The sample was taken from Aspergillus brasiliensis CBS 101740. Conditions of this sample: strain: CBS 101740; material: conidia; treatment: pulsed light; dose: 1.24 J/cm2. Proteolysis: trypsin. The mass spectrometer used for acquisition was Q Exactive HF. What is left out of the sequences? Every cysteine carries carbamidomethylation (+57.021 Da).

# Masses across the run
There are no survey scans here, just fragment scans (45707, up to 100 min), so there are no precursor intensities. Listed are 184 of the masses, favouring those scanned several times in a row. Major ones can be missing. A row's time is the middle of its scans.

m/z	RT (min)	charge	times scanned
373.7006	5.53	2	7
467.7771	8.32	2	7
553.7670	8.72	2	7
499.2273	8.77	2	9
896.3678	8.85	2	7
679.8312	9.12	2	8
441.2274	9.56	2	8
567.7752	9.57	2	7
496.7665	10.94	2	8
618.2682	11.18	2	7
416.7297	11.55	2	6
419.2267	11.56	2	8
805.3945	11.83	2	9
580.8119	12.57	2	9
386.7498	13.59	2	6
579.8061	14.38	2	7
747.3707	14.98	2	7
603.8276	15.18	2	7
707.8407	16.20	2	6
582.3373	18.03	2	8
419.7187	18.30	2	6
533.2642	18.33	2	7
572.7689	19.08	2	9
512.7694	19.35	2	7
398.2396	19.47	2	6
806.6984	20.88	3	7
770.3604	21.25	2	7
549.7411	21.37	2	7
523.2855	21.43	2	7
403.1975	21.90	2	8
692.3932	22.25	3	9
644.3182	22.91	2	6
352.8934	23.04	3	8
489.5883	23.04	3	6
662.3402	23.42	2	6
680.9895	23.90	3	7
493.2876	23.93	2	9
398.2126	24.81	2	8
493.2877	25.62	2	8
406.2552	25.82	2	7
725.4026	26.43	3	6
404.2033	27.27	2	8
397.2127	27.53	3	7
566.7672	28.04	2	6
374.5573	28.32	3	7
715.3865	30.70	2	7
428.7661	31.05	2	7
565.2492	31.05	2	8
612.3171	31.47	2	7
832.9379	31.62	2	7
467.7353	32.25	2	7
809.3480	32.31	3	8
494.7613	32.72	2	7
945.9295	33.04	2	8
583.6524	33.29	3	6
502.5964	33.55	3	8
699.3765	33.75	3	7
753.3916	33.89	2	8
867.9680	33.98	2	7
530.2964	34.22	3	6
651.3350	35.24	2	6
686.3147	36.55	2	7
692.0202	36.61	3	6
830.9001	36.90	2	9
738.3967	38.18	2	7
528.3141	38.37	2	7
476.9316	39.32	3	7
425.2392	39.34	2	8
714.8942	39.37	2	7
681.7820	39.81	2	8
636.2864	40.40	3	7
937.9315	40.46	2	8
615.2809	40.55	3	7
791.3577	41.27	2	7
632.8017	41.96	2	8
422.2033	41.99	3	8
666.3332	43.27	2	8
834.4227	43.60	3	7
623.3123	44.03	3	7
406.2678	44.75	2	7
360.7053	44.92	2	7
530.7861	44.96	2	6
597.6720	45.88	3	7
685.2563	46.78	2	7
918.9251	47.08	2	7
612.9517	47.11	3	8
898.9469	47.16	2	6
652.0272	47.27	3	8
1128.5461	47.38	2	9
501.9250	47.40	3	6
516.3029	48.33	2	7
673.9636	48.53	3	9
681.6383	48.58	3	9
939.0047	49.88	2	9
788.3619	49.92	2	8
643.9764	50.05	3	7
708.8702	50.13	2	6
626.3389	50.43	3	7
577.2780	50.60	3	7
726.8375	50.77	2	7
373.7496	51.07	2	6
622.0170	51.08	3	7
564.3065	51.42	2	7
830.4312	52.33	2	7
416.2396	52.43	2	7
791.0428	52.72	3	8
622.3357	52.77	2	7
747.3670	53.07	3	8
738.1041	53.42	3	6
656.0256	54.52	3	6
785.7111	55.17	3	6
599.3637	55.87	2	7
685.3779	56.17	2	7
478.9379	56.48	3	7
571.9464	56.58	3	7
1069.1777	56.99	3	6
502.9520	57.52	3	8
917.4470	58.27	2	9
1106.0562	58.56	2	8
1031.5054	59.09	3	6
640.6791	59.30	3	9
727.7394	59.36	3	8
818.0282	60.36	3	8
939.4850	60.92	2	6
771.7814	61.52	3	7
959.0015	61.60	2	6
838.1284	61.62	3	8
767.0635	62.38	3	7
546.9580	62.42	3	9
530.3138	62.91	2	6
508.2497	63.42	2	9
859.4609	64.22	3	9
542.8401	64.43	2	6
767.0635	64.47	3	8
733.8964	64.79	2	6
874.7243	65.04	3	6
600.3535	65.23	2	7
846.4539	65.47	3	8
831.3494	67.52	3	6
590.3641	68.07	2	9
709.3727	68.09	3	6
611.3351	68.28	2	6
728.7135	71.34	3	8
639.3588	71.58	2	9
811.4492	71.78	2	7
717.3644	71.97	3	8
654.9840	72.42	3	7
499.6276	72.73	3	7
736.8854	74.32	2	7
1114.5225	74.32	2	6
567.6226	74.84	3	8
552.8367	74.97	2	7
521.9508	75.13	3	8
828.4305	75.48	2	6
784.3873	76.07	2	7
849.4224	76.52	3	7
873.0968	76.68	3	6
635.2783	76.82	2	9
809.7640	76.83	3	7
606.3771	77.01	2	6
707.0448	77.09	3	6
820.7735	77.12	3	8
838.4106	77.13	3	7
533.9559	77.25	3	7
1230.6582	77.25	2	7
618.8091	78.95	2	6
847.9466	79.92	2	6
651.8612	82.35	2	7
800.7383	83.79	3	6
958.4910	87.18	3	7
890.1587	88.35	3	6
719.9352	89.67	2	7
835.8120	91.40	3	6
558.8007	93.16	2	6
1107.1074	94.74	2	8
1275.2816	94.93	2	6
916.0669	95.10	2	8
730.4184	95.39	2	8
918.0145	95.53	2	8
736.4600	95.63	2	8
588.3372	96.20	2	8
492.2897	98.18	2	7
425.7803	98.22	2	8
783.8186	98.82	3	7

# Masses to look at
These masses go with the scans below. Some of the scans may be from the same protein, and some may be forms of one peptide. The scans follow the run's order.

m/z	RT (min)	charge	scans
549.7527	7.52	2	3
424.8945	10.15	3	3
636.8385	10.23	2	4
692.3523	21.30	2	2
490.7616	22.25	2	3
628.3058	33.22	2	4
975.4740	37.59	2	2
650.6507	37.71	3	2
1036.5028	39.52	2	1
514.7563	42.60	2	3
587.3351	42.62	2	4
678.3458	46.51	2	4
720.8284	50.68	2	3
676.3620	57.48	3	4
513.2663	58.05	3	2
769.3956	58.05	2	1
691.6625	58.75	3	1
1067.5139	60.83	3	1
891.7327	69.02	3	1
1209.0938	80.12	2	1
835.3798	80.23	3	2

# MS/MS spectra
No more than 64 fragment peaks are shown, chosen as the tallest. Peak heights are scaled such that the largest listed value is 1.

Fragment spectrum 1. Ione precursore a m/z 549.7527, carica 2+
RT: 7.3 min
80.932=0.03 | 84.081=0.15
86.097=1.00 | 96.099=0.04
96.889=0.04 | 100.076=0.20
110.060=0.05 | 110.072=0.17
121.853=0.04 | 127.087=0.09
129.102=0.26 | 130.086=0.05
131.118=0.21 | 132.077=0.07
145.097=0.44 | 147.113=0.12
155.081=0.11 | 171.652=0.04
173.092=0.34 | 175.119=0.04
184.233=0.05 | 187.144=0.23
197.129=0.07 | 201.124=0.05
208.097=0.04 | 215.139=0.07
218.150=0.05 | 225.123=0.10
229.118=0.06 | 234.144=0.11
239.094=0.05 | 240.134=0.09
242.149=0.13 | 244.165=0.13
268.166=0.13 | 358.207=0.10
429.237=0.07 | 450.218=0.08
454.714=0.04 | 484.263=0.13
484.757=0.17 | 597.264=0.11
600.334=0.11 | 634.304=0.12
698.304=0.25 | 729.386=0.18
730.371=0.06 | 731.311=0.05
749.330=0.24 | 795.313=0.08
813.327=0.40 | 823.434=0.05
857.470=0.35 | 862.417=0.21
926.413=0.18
Shortlist:
- ATLDTM(ox)SESK, 99%
From: Nephrocystin 3-like N-terminal domain-containing protein (ASPBRDRAFT_211648, A0A1L9U3L0)
Fragment matches:
mz,ion
84.081,immonium K-NH3
86.097,immonium L/I
129.102,y1-H2O
130.086,y1-NH3
145.097,a2
147.113,y1
155.081,b2-H2O
173.092,b2
187.144,internal TL-CO
197.129,internal TL-H2O
201.124,internal LD-CO
215.139,internal TL
229.118,internal LD
234.144,y2
268.166,b3-H2O
450.218,y4
634.304,y6-CH4SO
698.304,y6
749.330,y7-CH4SO
795.313,y7-H2O
813.327,y7
862.417,y8-CH4SO
926.413,y8

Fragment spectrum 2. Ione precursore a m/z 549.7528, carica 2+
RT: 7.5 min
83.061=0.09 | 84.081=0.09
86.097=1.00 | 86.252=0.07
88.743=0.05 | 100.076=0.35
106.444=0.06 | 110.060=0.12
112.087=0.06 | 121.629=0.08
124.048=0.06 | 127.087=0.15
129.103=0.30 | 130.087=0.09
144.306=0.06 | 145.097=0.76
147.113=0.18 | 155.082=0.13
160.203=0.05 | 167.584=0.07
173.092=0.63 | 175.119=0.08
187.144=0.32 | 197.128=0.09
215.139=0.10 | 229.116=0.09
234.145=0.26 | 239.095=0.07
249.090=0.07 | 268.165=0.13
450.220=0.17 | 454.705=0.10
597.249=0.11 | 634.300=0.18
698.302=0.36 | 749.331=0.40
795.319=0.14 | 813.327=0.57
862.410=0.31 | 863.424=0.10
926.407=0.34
The same precursor as scan 1 and at about the same time. The peaks in common include scan 1's b2, y1, y2, y4, y6, y7 and y8.
Shortlist:
- ATLDTM(ox)SESK, 99%
From: Nephrocystin 3-like N-terminal domain-containing protein (ASPBRDRAFT_211648, A0A1L9U3L0)
Fragment matches:
mz,ion
84.081,immonium K-NH3
86.097,immonium L/I
129.103,y1-H2O
130.087,y1-NH3
145.097,a2
147.113,y1
155.082,b2-H2O
173.092,b2
187.144,internal TL-CO
197.128,internal TL-H2O
215.139,internal TL
229.116,internal LD
234.145,y2
249.090,internal TM(ox)
268.165,b3-H2O
450.220,y4
454.705,y8-H2O++
597.249,y5
634.300,y6-CH4SO
698.302,y6
749.331,y7-CH4SO
795.319,y7-H2O
813.327,y7
862.410,y8-CH4SO
926.407,y8

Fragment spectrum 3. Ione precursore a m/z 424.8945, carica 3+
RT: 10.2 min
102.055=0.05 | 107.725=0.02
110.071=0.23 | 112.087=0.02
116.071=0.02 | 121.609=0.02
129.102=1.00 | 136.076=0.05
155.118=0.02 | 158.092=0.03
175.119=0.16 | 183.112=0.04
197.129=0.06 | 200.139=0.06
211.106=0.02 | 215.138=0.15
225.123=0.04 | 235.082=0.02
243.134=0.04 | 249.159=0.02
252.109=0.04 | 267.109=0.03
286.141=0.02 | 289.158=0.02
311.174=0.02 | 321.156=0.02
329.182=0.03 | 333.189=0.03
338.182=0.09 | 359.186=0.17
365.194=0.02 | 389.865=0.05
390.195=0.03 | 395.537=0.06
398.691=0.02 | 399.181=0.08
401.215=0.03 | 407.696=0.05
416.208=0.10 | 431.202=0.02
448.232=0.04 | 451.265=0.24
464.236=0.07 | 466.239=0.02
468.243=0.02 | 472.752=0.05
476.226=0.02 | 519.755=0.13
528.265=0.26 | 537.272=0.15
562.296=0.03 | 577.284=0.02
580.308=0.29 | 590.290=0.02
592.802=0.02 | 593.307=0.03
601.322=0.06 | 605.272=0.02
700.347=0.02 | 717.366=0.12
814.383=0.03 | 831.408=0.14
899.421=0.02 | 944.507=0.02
Shortlist:
- AKELNHELYR, 99%
From: Nephrocystin 3-like N-terminal domain-containing protein (ASPBRDRAFT_211648, A0A1L9U3L0)
Fragment matches:
mz,ion
102.055,immonium E
110.071,immonium H
112.087,immonium R-NH3
136.076,immonium Y
158.092,y1-NH3
175.119,y1
183.112,b2-NH3
200.139,b2
215.138,internal EL-CO
225.123,internal EL-H2O
243.134,internal EL
252.109,internal NH
267.109,internal HE
311.174,b3-H2O
321.156,y2-NH3
329.182,b3
338.182,y2
359.186,y5++
365.194,internal LNH
401.215,y9+++
407.696,y6-NH3++
416.208,y6++
451.265,y3
464.236,y7-NH3++
472.752,y7++
528.265,y8-H2O++
537.272,y8++
562.296,y4-H2O
580.308,y4
592.802,y9-NH3++
593.307,y9-NH3++ isotope
601.322,y9++
700.347,y5-NH3
717.366,y5
814.383,y6-NH3
831.408,y6

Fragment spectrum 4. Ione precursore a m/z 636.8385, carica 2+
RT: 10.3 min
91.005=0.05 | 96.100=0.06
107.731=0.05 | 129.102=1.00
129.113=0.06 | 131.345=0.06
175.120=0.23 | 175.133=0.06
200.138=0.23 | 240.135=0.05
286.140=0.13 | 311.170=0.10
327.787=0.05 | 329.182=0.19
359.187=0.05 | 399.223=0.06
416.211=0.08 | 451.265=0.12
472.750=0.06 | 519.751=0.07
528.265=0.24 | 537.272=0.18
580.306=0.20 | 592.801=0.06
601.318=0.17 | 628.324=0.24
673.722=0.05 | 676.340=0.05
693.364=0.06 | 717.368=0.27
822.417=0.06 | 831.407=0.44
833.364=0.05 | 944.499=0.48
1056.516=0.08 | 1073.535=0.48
The same neutral mass as scan 3, in a different charge state and at about the same time. Shared peaks include that scan's y4, y5, y5++, y6, y6++, y7++, y8++ and y9++.
Shortlist:
- AKELNHELYR, 99%
From: Nephrocystin 3-like N-terminal domain-containing protein (ASPBRDRAFT_211648, A0A1L9U3L0)
Fragment matches:
mz,ion
129.113,immonium R
175.120,y1
200.138,b2
311.170,b3-H2O
329.182,b3
359.187,y5++
416.211,y6++
451.265,y3
472.750,y7++
528.265,y8-H2O++
537.272,y8++
580.306,y4
592.801,y9-NH3++
601.318,y9++
628.324,precursor-NH3++
676.340,b6-NH3
693.364,b6
717.368,y5
822.417,b7
831.407,y6
944.499,y7
1056.516,y8-NH3
1073.535,y8

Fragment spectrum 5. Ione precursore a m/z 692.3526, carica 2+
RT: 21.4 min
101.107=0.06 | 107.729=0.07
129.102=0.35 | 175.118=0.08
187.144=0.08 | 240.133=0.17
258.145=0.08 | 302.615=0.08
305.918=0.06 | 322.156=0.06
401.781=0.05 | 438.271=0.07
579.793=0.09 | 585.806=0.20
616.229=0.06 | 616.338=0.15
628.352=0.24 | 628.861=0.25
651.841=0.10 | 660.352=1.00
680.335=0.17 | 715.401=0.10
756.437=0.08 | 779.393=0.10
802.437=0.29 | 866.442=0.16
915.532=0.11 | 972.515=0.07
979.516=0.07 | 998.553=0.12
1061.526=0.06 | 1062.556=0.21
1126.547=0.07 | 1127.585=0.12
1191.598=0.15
Shortlist:
- KEM(ox)LSVSGTIM(ox)R, 99%
From: Nephrocystin 3-like N-terminal domain-containing protein (ASPBRDRAFT_211648, A0A1L9U3L0)
Fragment matches:
mz,ion
101.107,a1
175.118,y1
240.133,b2-H2O
258.145,b2
322.156,y2
616.338,y6-CH4SO
660.352,precursor-CH4SO++
680.335,y6
779.393,y7
802.437,y8-CH4SO
866.442,y8
979.516,y9
998.553,b10-CH4SO
1062.556,b10
1126.547,y10
1191.598,b11-H2O

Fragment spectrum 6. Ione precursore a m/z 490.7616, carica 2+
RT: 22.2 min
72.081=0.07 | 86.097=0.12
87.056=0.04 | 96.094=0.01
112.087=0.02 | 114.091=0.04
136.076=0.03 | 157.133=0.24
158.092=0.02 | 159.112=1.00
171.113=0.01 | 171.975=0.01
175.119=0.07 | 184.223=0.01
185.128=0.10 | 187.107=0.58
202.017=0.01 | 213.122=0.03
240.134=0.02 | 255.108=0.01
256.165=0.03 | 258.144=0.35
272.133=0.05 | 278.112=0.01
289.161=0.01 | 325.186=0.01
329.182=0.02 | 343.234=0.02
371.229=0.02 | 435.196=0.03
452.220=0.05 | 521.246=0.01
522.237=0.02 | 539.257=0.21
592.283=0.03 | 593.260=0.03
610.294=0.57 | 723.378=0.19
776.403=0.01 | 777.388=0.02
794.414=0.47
Shortlist:
- SVAIASYNR, 99%
From: Nephrocystin 3-like N-terminal domain-containing protein (ASPBRDRAFT_211648, A0A1L9U3L0)
Fragment matches:
mz,ion
72.081,immonium V
86.097,immonium L/I
87.056,immonium N
112.087,immonium R-NH3
136.076,immonium Y
157.133,internal AI-CO
158.092,y1-NH3
159.112,a2
171.113,internal VA
175.119,y1
185.128,internal AI
187.107,b2
240.134,b3-H2O
256.165,internal AIA
258.144,b3
272.133,y2-NH3
278.112,internal YN
289.161,y2
343.234,a4
371.229,b4
435.196,y3-NH3
452.220,y3
521.246,y4-H2O
539.257,y4
592.283,y5-H2O
610.294,y5
723.378,y6
776.403,y7-H2O
777.388,y7-NH3
794.414,y7

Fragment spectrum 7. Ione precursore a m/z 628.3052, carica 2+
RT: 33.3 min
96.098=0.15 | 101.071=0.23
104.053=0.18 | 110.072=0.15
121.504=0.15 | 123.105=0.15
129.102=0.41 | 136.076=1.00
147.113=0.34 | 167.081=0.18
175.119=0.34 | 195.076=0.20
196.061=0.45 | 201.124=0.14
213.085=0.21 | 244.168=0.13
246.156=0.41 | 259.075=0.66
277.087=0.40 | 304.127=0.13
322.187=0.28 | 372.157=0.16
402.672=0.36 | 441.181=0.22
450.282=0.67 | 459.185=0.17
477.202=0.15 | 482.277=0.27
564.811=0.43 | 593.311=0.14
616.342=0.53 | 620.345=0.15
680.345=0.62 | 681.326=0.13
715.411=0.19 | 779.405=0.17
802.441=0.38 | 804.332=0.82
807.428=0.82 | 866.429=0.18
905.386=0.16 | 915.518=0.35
Against scan 5, this peptide measures about 128.09 Da lighter. Shared peaks include scan 5's y1, y6, y7 and y8.
Shortlist:
- EM(ox)LSVSGTIM(ox)R, 99%
From: Nephrocystin 3-like N-terminal domain-containing protein (ASPBRDRAFT_211648, A0A1L9U3L0)
Fragment matches:
mz,ion
104.053,immonium M
175.119,y1
259.075,b2-H2O
277.087,b2
372.157,b3-H2O
459.185,b4-H2O
477.202,b4
593.311,y5
616.342,y6-CH4SO
680.345,y6
715.411,y7-CH4SO
779.405,y7
802.441,y8-CH4SO
866.429,y8

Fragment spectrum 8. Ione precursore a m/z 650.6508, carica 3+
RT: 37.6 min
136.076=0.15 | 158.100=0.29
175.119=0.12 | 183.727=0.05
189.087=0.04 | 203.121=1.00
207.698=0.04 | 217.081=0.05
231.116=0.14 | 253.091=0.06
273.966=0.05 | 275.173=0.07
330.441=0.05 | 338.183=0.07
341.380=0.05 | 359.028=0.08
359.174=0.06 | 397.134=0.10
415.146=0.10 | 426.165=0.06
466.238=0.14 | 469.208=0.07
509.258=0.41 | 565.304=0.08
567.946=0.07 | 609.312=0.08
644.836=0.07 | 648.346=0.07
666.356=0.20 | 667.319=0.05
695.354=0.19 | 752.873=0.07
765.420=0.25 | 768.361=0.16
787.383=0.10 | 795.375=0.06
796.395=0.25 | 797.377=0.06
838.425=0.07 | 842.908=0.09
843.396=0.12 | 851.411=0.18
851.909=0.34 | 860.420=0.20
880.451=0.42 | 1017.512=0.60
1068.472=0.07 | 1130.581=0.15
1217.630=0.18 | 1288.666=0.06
Shortlist:
- MVQSDTASIHDVTVQYR, 99%
From: Nephrocystin 3-like N-terminal domain-containing protein (ASPBRDRAFT_211648, A0A1L9U3L0)
Fragment matches:
mz,ion
136.076,immonium Y
175.119,y1
189.087,internal DT-CO
203.121,a2
217.081,internal DT
231.116,b2
253.091,internal HD
338.183,y2
359.174,b3
466.238,y3
509.258,y8++
565.304,y4
609.312,y10++
644.836,y11++
648.346,y5-H2O
666.356,y5
695.354,y12++
752.873,y13++
765.420,y6
787.383,y14-H2O++
796.395,y14++
851.411,y15-H2O++
851.909,y15-NH3++
860.420,y15++
880.451,y7
1017.512,y8
1130.581,y9
1217.630,y10
1288.666,y11

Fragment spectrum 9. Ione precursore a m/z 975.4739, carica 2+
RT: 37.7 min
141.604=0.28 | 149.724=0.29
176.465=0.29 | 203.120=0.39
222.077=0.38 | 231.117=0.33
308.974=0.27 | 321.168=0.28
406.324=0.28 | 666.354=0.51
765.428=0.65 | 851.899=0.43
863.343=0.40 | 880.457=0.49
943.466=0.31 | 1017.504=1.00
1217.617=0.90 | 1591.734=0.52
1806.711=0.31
The same neutral mass as scan 8, in a different charge state and at about the same time. Shared peaks include scan 8's b2, y5, y6, y7, y8 and y10.
Shortlist:
- MVQSDTASIHDVTVQYR, 90%
From: Nephrocystin 3-like N-terminal domain-containing protein (ASPBRDRAFT_211648, A0A1L9U3L0)
Fragment matches:
mz,ion
203.120,a2
231.117,b2
666.354,y5
765.428,y6
851.899,y15-NH3++
880.457,y7
1017.504,y8
1217.617,y10

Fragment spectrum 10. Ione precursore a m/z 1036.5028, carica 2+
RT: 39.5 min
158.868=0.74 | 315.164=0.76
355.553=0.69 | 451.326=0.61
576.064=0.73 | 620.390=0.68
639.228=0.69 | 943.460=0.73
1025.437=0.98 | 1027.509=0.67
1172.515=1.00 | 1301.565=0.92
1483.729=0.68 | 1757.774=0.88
Shortlist:
- SVQVTQKEFSSMTESEVR, 90%
From: Nephrocystin 3-like N-terminal domain-containing protein (ASPBRDRAFT_211648, A0A1L9U3L0)
Fragment matches:
mz,ion
315.164,b3
943.460,y16++
1025.437,y9
1027.509,precursor-H2O++
1172.515,y10
1301.565,y11

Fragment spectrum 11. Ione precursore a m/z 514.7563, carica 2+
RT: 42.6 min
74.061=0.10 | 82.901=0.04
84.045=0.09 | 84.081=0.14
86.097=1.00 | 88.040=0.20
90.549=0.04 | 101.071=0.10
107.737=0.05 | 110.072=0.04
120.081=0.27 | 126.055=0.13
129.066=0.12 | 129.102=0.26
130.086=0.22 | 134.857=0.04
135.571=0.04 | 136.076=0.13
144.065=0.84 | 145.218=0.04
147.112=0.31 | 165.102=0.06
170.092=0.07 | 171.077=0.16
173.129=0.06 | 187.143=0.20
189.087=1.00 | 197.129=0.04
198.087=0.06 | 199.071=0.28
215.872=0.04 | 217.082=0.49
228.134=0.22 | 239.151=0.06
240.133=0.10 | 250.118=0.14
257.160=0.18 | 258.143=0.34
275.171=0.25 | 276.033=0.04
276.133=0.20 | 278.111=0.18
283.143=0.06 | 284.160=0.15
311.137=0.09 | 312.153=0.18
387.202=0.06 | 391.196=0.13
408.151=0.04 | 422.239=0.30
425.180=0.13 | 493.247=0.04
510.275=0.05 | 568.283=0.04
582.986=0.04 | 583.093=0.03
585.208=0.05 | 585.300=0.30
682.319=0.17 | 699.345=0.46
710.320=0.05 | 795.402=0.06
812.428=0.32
Shortlist:
- DTLNYFQK, 99%
From: Nephrocystin 3-like N-terminal domain-containing protein (ASPBRDRAFT_211648, A0A1L9U3L0)
Fragment matches:
mz,ion
74.061,immonium T
84.045,immonium Q-NH3
84.081,immonium K-NH3
86.097,immonium L/I
88.040,a1
101.071,immonium Q
120.081,immonium F
129.102,y1-H2O
130.086,y1-NH3
136.076,immonium Y
147.112,y1
189.087,a2
199.071,b2-H2O
217.082,b2
228.134,internal LN
250.118,internal NY-CO
257.160,y2-H2O
258.143,y2-NH3
275.171,y2
276.133,internal FQ
278.111,internal NY
283.143,internal YF-CO
311.137,internal YF
312.153,b3-H2O
391.196,internal LNY
422.239,y3
425.180,internal NYF
585.300,y4
682.319,y5-NH3
699.345,y5
795.402,y6-NH3
812.428,y6

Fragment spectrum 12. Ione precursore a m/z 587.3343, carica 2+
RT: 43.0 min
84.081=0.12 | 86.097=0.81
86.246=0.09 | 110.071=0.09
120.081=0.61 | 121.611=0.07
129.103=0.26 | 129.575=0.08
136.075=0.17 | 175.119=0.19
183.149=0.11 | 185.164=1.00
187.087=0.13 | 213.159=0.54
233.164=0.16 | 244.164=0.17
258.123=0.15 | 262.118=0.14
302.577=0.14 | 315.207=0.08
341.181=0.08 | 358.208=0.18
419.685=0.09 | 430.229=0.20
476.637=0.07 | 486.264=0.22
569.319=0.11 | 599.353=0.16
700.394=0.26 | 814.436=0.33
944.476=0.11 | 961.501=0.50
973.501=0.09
Shortlist:
- VLFNTLQNPK, 99%
From: Nephrocystin 3-like N-terminal domain-containing protein (ASPBRDRAFT_211648, A0A1L9U3L0)
Fragment matches:
mz,ion
84.081,immonium K-NH3
86.097,immonium L/I
120.081,immonium F
129.103,y1-H2O
185.164,a2
213.159,b2
244.164,y2
262.118,internal FN
341.181,y3-NH3
358.208,y3
486.264,y4
599.353,y5
700.394,y6
814.436,y7
944.476,y8-NH3
961.501,y8

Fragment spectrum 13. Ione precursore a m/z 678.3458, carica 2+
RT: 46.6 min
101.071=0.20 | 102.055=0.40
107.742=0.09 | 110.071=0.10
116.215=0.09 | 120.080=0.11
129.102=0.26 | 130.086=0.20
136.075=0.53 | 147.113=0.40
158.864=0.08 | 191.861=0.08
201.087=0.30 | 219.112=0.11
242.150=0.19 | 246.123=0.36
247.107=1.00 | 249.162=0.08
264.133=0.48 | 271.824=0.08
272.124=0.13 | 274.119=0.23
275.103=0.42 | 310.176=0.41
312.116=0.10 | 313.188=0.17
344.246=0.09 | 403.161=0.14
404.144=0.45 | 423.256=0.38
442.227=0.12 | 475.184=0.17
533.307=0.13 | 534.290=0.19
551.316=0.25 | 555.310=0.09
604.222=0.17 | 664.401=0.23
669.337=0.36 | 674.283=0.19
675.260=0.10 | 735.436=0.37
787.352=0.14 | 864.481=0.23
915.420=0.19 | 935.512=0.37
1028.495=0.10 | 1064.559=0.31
Shortlist:
- QYEAEAIQLYK, 99%
From: Nephrocystin 3-like N-terminal domain-containing protein (ASPBRDRAFT_211648, A0A1L9U3L0)
Fragment matches:
mz,ion
101.071,a1
102.055,immonium E
129.102,y1-H2O
130.086,y1-NH3
136.075,immonium Y
147.113,y1
201.087,internal EA
242.150,internal IQ
264.133,a2
272.124,internal AEA
274.119,b2-H2O
275.103,b2-NH3
310.176,y2
313.188,internal AIQ
403.161,b3-H2O
404.144,b3-NH3
423.256,y3
442.227,internal EAIQ
475.184,b4-NH3
533.307,y4-H2O
534.290,y4-NH3
551.316,y4
604.222,b5-NH3
664.401,y5
669.337,precursor-H2O++
674.283,b6-H2O
675.260,b6-NH3
735.436,y6
787.352,b7-H2O
864.481,y7
915.420,b8-H2O
935.512,y8
1028.495,b9-H2O
1064.559,y9

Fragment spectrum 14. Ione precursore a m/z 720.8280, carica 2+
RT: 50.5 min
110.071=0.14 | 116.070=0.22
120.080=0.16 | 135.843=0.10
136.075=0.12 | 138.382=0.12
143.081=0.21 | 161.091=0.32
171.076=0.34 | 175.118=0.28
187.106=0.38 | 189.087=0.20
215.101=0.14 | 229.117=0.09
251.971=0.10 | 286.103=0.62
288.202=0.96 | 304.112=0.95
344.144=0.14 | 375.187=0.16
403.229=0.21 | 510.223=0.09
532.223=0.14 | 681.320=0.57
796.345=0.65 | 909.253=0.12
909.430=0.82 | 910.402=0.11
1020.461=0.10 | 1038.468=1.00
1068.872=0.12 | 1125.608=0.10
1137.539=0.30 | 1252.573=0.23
Shortlist:
- STDVEIDYDDIR, 99%
From: Nephrocystin 3-like N-terminal domain-containing protein (ASPBRDRAFT_211648, A0A1L9U3L0)
Fragment matches:
mz,ion
136.075,immonium Y
161.091,a2
171.076,b2-H2O
175.118,y1
187.106,internal DV-CO
189.087,b2
215.101,internal DV
229.117,internal VE
286.103,b3-H2O
288.202,y2
304.112,b3
344.144,internal DVE
403.229,y3
532.223,b5
681.320,y5
796.345,y6
909.430,y7
1020.461,y8-H2O
1038.468,y8
1137.539,y9
1252.573,y10

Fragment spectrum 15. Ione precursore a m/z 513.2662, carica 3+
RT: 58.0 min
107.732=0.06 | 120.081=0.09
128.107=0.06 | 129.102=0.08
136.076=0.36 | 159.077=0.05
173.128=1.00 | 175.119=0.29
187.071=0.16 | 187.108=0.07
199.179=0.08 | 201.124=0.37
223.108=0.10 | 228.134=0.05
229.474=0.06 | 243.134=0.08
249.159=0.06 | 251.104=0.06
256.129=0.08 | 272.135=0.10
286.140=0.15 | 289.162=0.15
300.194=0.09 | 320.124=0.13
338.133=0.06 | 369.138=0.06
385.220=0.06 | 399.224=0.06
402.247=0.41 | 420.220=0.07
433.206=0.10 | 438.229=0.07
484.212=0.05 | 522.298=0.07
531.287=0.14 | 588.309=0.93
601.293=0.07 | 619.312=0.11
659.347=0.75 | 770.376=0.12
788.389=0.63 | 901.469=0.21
Shortlist:
- SIVSSYIEAGEINR, 99%
From: Nephrocystin 3-like N-terminal domain-containing protein (ASPBRDRAFT_211648, A0A1L9U3L0)
Fragment matches:
mz,ion
136.076,immonium Y
159.077,internal GE-CO
173.128,a2
175.119,y1
187.071,internal GE
187.108,internal VS
201.124,b2
223.108,internal SY-CO
228.134,internal IN
243.134,internal IE
251.104,internal SY
272.135,y2-NH3
289.162,y2
300.194,b3
320.124,internal SSY-H2O
338.133,internal SSY
385.220,y3-NH3
402.247,y3
531.287,y4
588.309,y5
619.312,b6-H2O
659.347,y6
770.376,y7-H2O
788.389,y7
901.469,y8

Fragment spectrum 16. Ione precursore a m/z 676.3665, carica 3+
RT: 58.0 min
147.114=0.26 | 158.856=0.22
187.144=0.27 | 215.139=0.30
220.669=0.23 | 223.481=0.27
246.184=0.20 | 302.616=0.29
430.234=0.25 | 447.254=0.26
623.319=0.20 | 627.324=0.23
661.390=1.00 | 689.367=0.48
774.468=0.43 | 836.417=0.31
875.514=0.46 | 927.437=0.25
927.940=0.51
Shortlist:
- KSCISLFGSTATITIQATK, 90%
From: Nephrocystin 3-like N-terminal domain-containing protein (ASPBRDRAFT_211648, A0A1L9U3L0)
Fragment matches:
mz,ion
147.114,y1
187.144,internal TI-CO
215.139,internal TI
430.234,y4-NH3
447.254,y4
627.324,b12++
661.390,y6
689.367,b6
774.468,y7
836.417,b7
875.514,y8

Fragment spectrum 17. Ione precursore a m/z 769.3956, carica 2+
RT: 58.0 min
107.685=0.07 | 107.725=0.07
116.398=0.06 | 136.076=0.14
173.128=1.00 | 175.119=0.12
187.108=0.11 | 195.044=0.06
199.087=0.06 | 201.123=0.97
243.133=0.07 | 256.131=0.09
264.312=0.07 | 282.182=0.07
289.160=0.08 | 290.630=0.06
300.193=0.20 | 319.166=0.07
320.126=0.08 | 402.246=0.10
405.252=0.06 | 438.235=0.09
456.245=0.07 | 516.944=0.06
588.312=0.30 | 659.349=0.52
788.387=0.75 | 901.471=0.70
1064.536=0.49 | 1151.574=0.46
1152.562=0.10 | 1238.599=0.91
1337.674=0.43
Same neutral mass as scan 15, at another charge and at about the same time. The peaks in common include scan 15's b3, y1, y2, y3, y5, y6, y7 and y8.
Shortlist:
- SIVSSYIEAGEINR, 99%
From: Nephrocystin 3-like N-terminal domain-containing protein (ASPBRDRAFT_211648, A0A1L9U3L0)
Fragment matches:
mz,ion
136.076,immonium Y
173.128,a2
175.119,y1
187.108,internal VS
201.123,b2
243.133,internal IE
282.182,b3-H2O
289.160,y2
300.193,b3
402.246,y3
456.245,b5-H2O
588.312,y5
659.349,y6
788.387,y7
901.471,y8
1064.536,y9
1151.574,y10
1238.599,y11
1337.674,y12

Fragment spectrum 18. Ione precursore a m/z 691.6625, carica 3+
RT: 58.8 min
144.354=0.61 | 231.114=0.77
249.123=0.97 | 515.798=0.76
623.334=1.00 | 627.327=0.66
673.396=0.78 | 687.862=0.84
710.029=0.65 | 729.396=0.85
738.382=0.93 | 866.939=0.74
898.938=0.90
Shortlist:
- EFSSM(ox)TESEVRNWVSIR, 90%
From: Nephrocystin 3-like N-terminal domain-containing protein (ASPBRDRAFT_211648, A0A1L9U3L0)
Fragment matches:
mz,ion
249.123,a2
623.334,y10++
687.862,y11++
738.382,y12++
866.939,y15-CH4SO++
898.938,y15++

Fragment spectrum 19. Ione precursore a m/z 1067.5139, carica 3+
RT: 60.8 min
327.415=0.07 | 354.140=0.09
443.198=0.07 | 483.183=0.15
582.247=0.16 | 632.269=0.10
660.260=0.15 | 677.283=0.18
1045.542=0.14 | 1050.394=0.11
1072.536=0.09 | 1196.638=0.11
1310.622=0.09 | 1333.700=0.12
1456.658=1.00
Shortlist:
- DTHEVWNTQGNQEISQHQFQYTLALGR, 60%
From: Nephrocystin 3-like N-terminal domain-containing protein (ASPBRDRAFT_211648, A0A1L9U3L0), if the peptide is right
Fragment matches:
mz,ion
354.140,b3
483.183,b4
582.247,b5
1196.638,y10
1333.700,y11

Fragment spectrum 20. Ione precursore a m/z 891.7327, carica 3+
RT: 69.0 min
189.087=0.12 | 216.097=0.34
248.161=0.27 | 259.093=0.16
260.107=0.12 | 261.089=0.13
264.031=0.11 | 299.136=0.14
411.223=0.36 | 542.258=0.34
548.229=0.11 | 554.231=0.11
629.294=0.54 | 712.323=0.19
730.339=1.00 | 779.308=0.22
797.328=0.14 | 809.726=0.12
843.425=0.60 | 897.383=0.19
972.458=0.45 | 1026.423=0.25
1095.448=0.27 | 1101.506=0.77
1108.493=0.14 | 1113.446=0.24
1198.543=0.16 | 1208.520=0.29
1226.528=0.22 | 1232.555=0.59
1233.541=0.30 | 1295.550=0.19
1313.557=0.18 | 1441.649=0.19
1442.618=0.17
Shortlist:
- STQGWAHEESLSQMEEITSMYTK, 99%
From: Nephrocystin 3-like N-terminal domain-containing protein (ASPBRDRAFT_211648, A0A1L9U3L0)
Fragment matches:
mz,ion
189.087,b2
216.097,internal SQ
248.161,y2
259.093,internal EE
260.107,internal QM
261.089,internal ME
299.136,b3-H2O
411.223,y3
542.258,y4
548.229,b10-H2O++
629.294,y5
712.323,y6-H2O
730.339,y6
843.425,y7
897.383,b8
972.458,y8
1026.423,b9
1095.448,b10-H2O
1101.506,y9
1113.446,b10
1198.543,a11
1208.520,b11-H2O
1226.528,b11
1232.555,y10
1295.550,b12-H2O
1313.557,b12
1441.649,b13

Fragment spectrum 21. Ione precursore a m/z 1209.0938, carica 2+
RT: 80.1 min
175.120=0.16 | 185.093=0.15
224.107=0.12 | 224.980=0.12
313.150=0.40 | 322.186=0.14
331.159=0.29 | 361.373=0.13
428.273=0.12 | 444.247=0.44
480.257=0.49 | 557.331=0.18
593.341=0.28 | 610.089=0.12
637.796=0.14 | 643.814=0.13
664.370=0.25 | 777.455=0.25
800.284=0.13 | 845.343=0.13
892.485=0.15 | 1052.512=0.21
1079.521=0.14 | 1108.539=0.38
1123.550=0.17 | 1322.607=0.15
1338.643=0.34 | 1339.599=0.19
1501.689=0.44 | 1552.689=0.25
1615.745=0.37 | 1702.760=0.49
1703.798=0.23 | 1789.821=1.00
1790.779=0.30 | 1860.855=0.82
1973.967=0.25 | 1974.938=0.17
Shortlist:
- TTQLLASSNYQSACDLALSAFR, 99%
From: Nephrocystin 3-like N-terminal domain-containing protein (ASPBRDRAFT_211648, A0A1L9U3L0)
Fragment matches:
mz,ion
175.120,y1
185.093,b2-H2O
313.150,b3-H2O
322.186,y2
331.159,b3
444.247,b4
480.257,y4
557.331,b5
593.341,y5
664.370,y6
777.455,y7
892.485,y8
1052.512,y9
1079.521,b10
1123.550,y10
1338.643,y12
1501.689,y13
1615.745,y14
1702.760,y15
1789.821,y16
1860.855,y17
1973.967,y18

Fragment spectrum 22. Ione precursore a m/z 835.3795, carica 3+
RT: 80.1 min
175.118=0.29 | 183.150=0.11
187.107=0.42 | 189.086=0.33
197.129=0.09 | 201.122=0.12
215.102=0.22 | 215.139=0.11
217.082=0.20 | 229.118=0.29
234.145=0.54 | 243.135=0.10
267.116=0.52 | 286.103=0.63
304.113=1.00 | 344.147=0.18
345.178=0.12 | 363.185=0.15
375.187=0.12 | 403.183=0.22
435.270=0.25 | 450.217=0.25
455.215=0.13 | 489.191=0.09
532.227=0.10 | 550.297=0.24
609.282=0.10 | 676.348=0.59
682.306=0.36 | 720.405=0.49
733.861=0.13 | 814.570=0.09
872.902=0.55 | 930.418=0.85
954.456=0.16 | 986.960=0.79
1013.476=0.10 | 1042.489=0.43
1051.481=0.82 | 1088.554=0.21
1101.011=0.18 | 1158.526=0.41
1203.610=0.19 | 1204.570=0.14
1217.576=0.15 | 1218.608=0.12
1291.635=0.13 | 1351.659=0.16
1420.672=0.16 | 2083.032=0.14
Relative to scan 14, the neutral mass is about 1063.48 Da heavier. The peaks in common include that scan's b2, b3 and b5.
Shortlist:
- STDVEIDYDDIRATLDTMSESK, 99%
From: Nephrocystin 3-like N-terminal domain-containing protein (ASPBRDRAFT_211648, A0A1L9U3L0)
Fragment matches:
mz,ion
187.107,internal DV-CO
189.086,b2
197.129,internal TL-H2O
201.122,internal VE-CO
215.102,internal DV
215.139,internal TL
217.082,internal TD
229.118,internal VE
234.145,y2
243.135,internal EI
286.103,b3-H2O
304.113,b3
344.147,internal DVE
345.178,y3-H2O
363.185,y3
375.187,a4
403.183,b4
450.217,y4
532.227,b5
676.348,y12++
682.306,y6
733.861,y13++
872.902,y15++
930.418,y16++
986.960,y17++
1042.489,y18-H2O++
1051.481,y18++
1101.011,y19++
1158.526,y20++

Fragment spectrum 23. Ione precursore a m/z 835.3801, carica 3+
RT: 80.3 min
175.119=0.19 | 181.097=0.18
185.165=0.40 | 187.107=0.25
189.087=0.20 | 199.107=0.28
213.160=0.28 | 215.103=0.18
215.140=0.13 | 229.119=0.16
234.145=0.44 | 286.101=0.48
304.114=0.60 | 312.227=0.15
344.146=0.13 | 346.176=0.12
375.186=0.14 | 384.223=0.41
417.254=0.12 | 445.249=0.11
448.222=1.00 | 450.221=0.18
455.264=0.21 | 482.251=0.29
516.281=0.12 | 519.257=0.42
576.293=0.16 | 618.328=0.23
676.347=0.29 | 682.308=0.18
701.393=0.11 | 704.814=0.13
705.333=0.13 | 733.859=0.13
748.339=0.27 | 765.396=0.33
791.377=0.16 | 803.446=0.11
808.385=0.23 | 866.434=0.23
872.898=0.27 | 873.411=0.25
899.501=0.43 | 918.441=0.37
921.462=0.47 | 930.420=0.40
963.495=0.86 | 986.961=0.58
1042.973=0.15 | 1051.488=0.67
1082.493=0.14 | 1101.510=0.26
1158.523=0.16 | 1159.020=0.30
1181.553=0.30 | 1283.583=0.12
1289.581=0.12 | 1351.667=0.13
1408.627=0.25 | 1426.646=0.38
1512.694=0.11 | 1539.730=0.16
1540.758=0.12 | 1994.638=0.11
The same precursor as scan 22 and at about the same time. The peaks in common include scan 22's y6, y12++, y13++, y15++, y16++, y17++, y18++ and y20++.
Shortlist:
- STDVEIDYDDIRATLDTMSESK, 99%
From: Nephrocystin 3-like N-terminal domain-containing protein (ASPBRDRAFT_211648, A0A1L9U3L0)
Fragment matches:
mz,ion
189.087,b2
234.145,y2
286.101,b3-H2O
304.114,b3
344.146,internal DVE
450.221,y4
676.347,y12++
682.308,y6
733.859,y13++
791.377,y14++
872.898,y15++
930.420,y16++
986.961,y17++
1042.973,y18-NH3++
1051.488,y18++
1082.493,y10
1158.523,y20++
1159.020,y20++ isotope

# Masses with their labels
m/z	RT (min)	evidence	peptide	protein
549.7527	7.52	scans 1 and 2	ATLDTM(ox)SESK	Nephrocystin 3-like N-terminal domain-containing protein (A0A1L9U3L0)
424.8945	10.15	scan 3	AKELNHELYR	Nephrocystin 3-like N-terminal domain-containing protein (A0A1L9U3L0)
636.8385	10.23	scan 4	AKELNHELYR	Nephrocystin 3-like N-terminal domain-containing protein (A0A1L9U3L0)
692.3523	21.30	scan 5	KEM(ox)LSVSGTIM(ox)R	Nephrocystin 3-like N-terminal domain-containing protein (A0A1L9U3L0)
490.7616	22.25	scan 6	SVAIASYNR	Nephrocystin 3-like N-terminal domain-containing protein (A0A1L9U3L0)
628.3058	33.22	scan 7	EM(ox)LSVSGTIM(ox)R	Nephrocystin 3-like N-terminal domain-containing protein (A0A1L9U3L0)
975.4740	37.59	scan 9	MVQSDTASIHDVTVQYR	Nephrocystin 3-like N-terminal domain-containing protein (A0A1L9U3L0)
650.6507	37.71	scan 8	MVQSDTASIHDVTVQYR	Nephrocystin 3-like N-terminal domain-containing protein (A0A1L9U3L0)
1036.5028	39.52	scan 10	SVQVTQKEFSSMTESEVR	Nephrocystin 3-like N-terminal domain-containing protein (A0A1L9U3L0)
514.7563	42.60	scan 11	DTLNYFQK	Nephrocystin 3-like N-terminal domain-containing protein (A0A1L9U3L0)
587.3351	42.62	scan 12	VLFNTLQNPK	Nephrocystin 3-like N-terminal domain-containing protein (A0A1L9U3L0)
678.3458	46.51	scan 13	QYEAEAIQLYK	Nephrocystin 3-like N-terminal domain-containing protein (A0A1L9U3L0)
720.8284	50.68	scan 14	STDVEIDYDDIR	Nephrocystin 3-like N-terminal domain-containing protein (A0A1L9U3L0)
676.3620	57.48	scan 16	KSCISLFGSTATITIQATK	Nephrocystin 3-like N-terminal domain-containing protein (A0A1L9U3L0)
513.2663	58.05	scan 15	SIVSSYIEAGEINR	Nephrocystin 3-like N-terminal domain-containing protein (A0A1L9U3L0)
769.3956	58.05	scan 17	SIVSSYIEAGEINR	Nephrocystin 3-like N-terminal domain-containing protein (A0A1L9U3L0)
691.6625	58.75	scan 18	EFSSM(ox)TESEVRNWVSIR	Nephrocystin 3-like N-terminal domain-containing protein (A0A1L9U3L0)
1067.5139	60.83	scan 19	DTHEVWNTQGNQEISQHQFQYTLALGR (uncertain)	Nephrocystin 3-like N-terminal domain-containing protein (A0A1L9U3L0), if the peptide is right
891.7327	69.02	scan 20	STQGWAHEESLSQMEEITSMYTK	Nephrocystin 3-like N-terminal domain-containing protein (A0A1L9U3L0)
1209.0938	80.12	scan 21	TTQLLASSNYQSACDLALSAFR	Nephrocystin 3-like N-terminal domain-containing protein (A0A1L9U3L0)
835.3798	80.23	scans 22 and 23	STDVEIDYDDIRATLDTMSESK	Nephrocystin 3-like N-terminal domain-containing protein (A0A1L9U3L0)

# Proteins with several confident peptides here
- Scans 1, 2, 3, 4, 5, 6, 7, 8, 9, 10, 11, 12, 13, 14, 15, 16, 17, 18, 20, 21, 22 and 23: 17 peptides of Nephrocystin 3-like N-terminal domain-containing protein (ASPBRDRAFT_211648, A0A1L9U3L0). These scans cover residues 1327-1336, 1360-1395, 1406-1416, 1423-1468, 1477-1499, 1533-1556, 1700-1730 and 1769-1788 of its 2059 residues. Scan 19 may belong here too.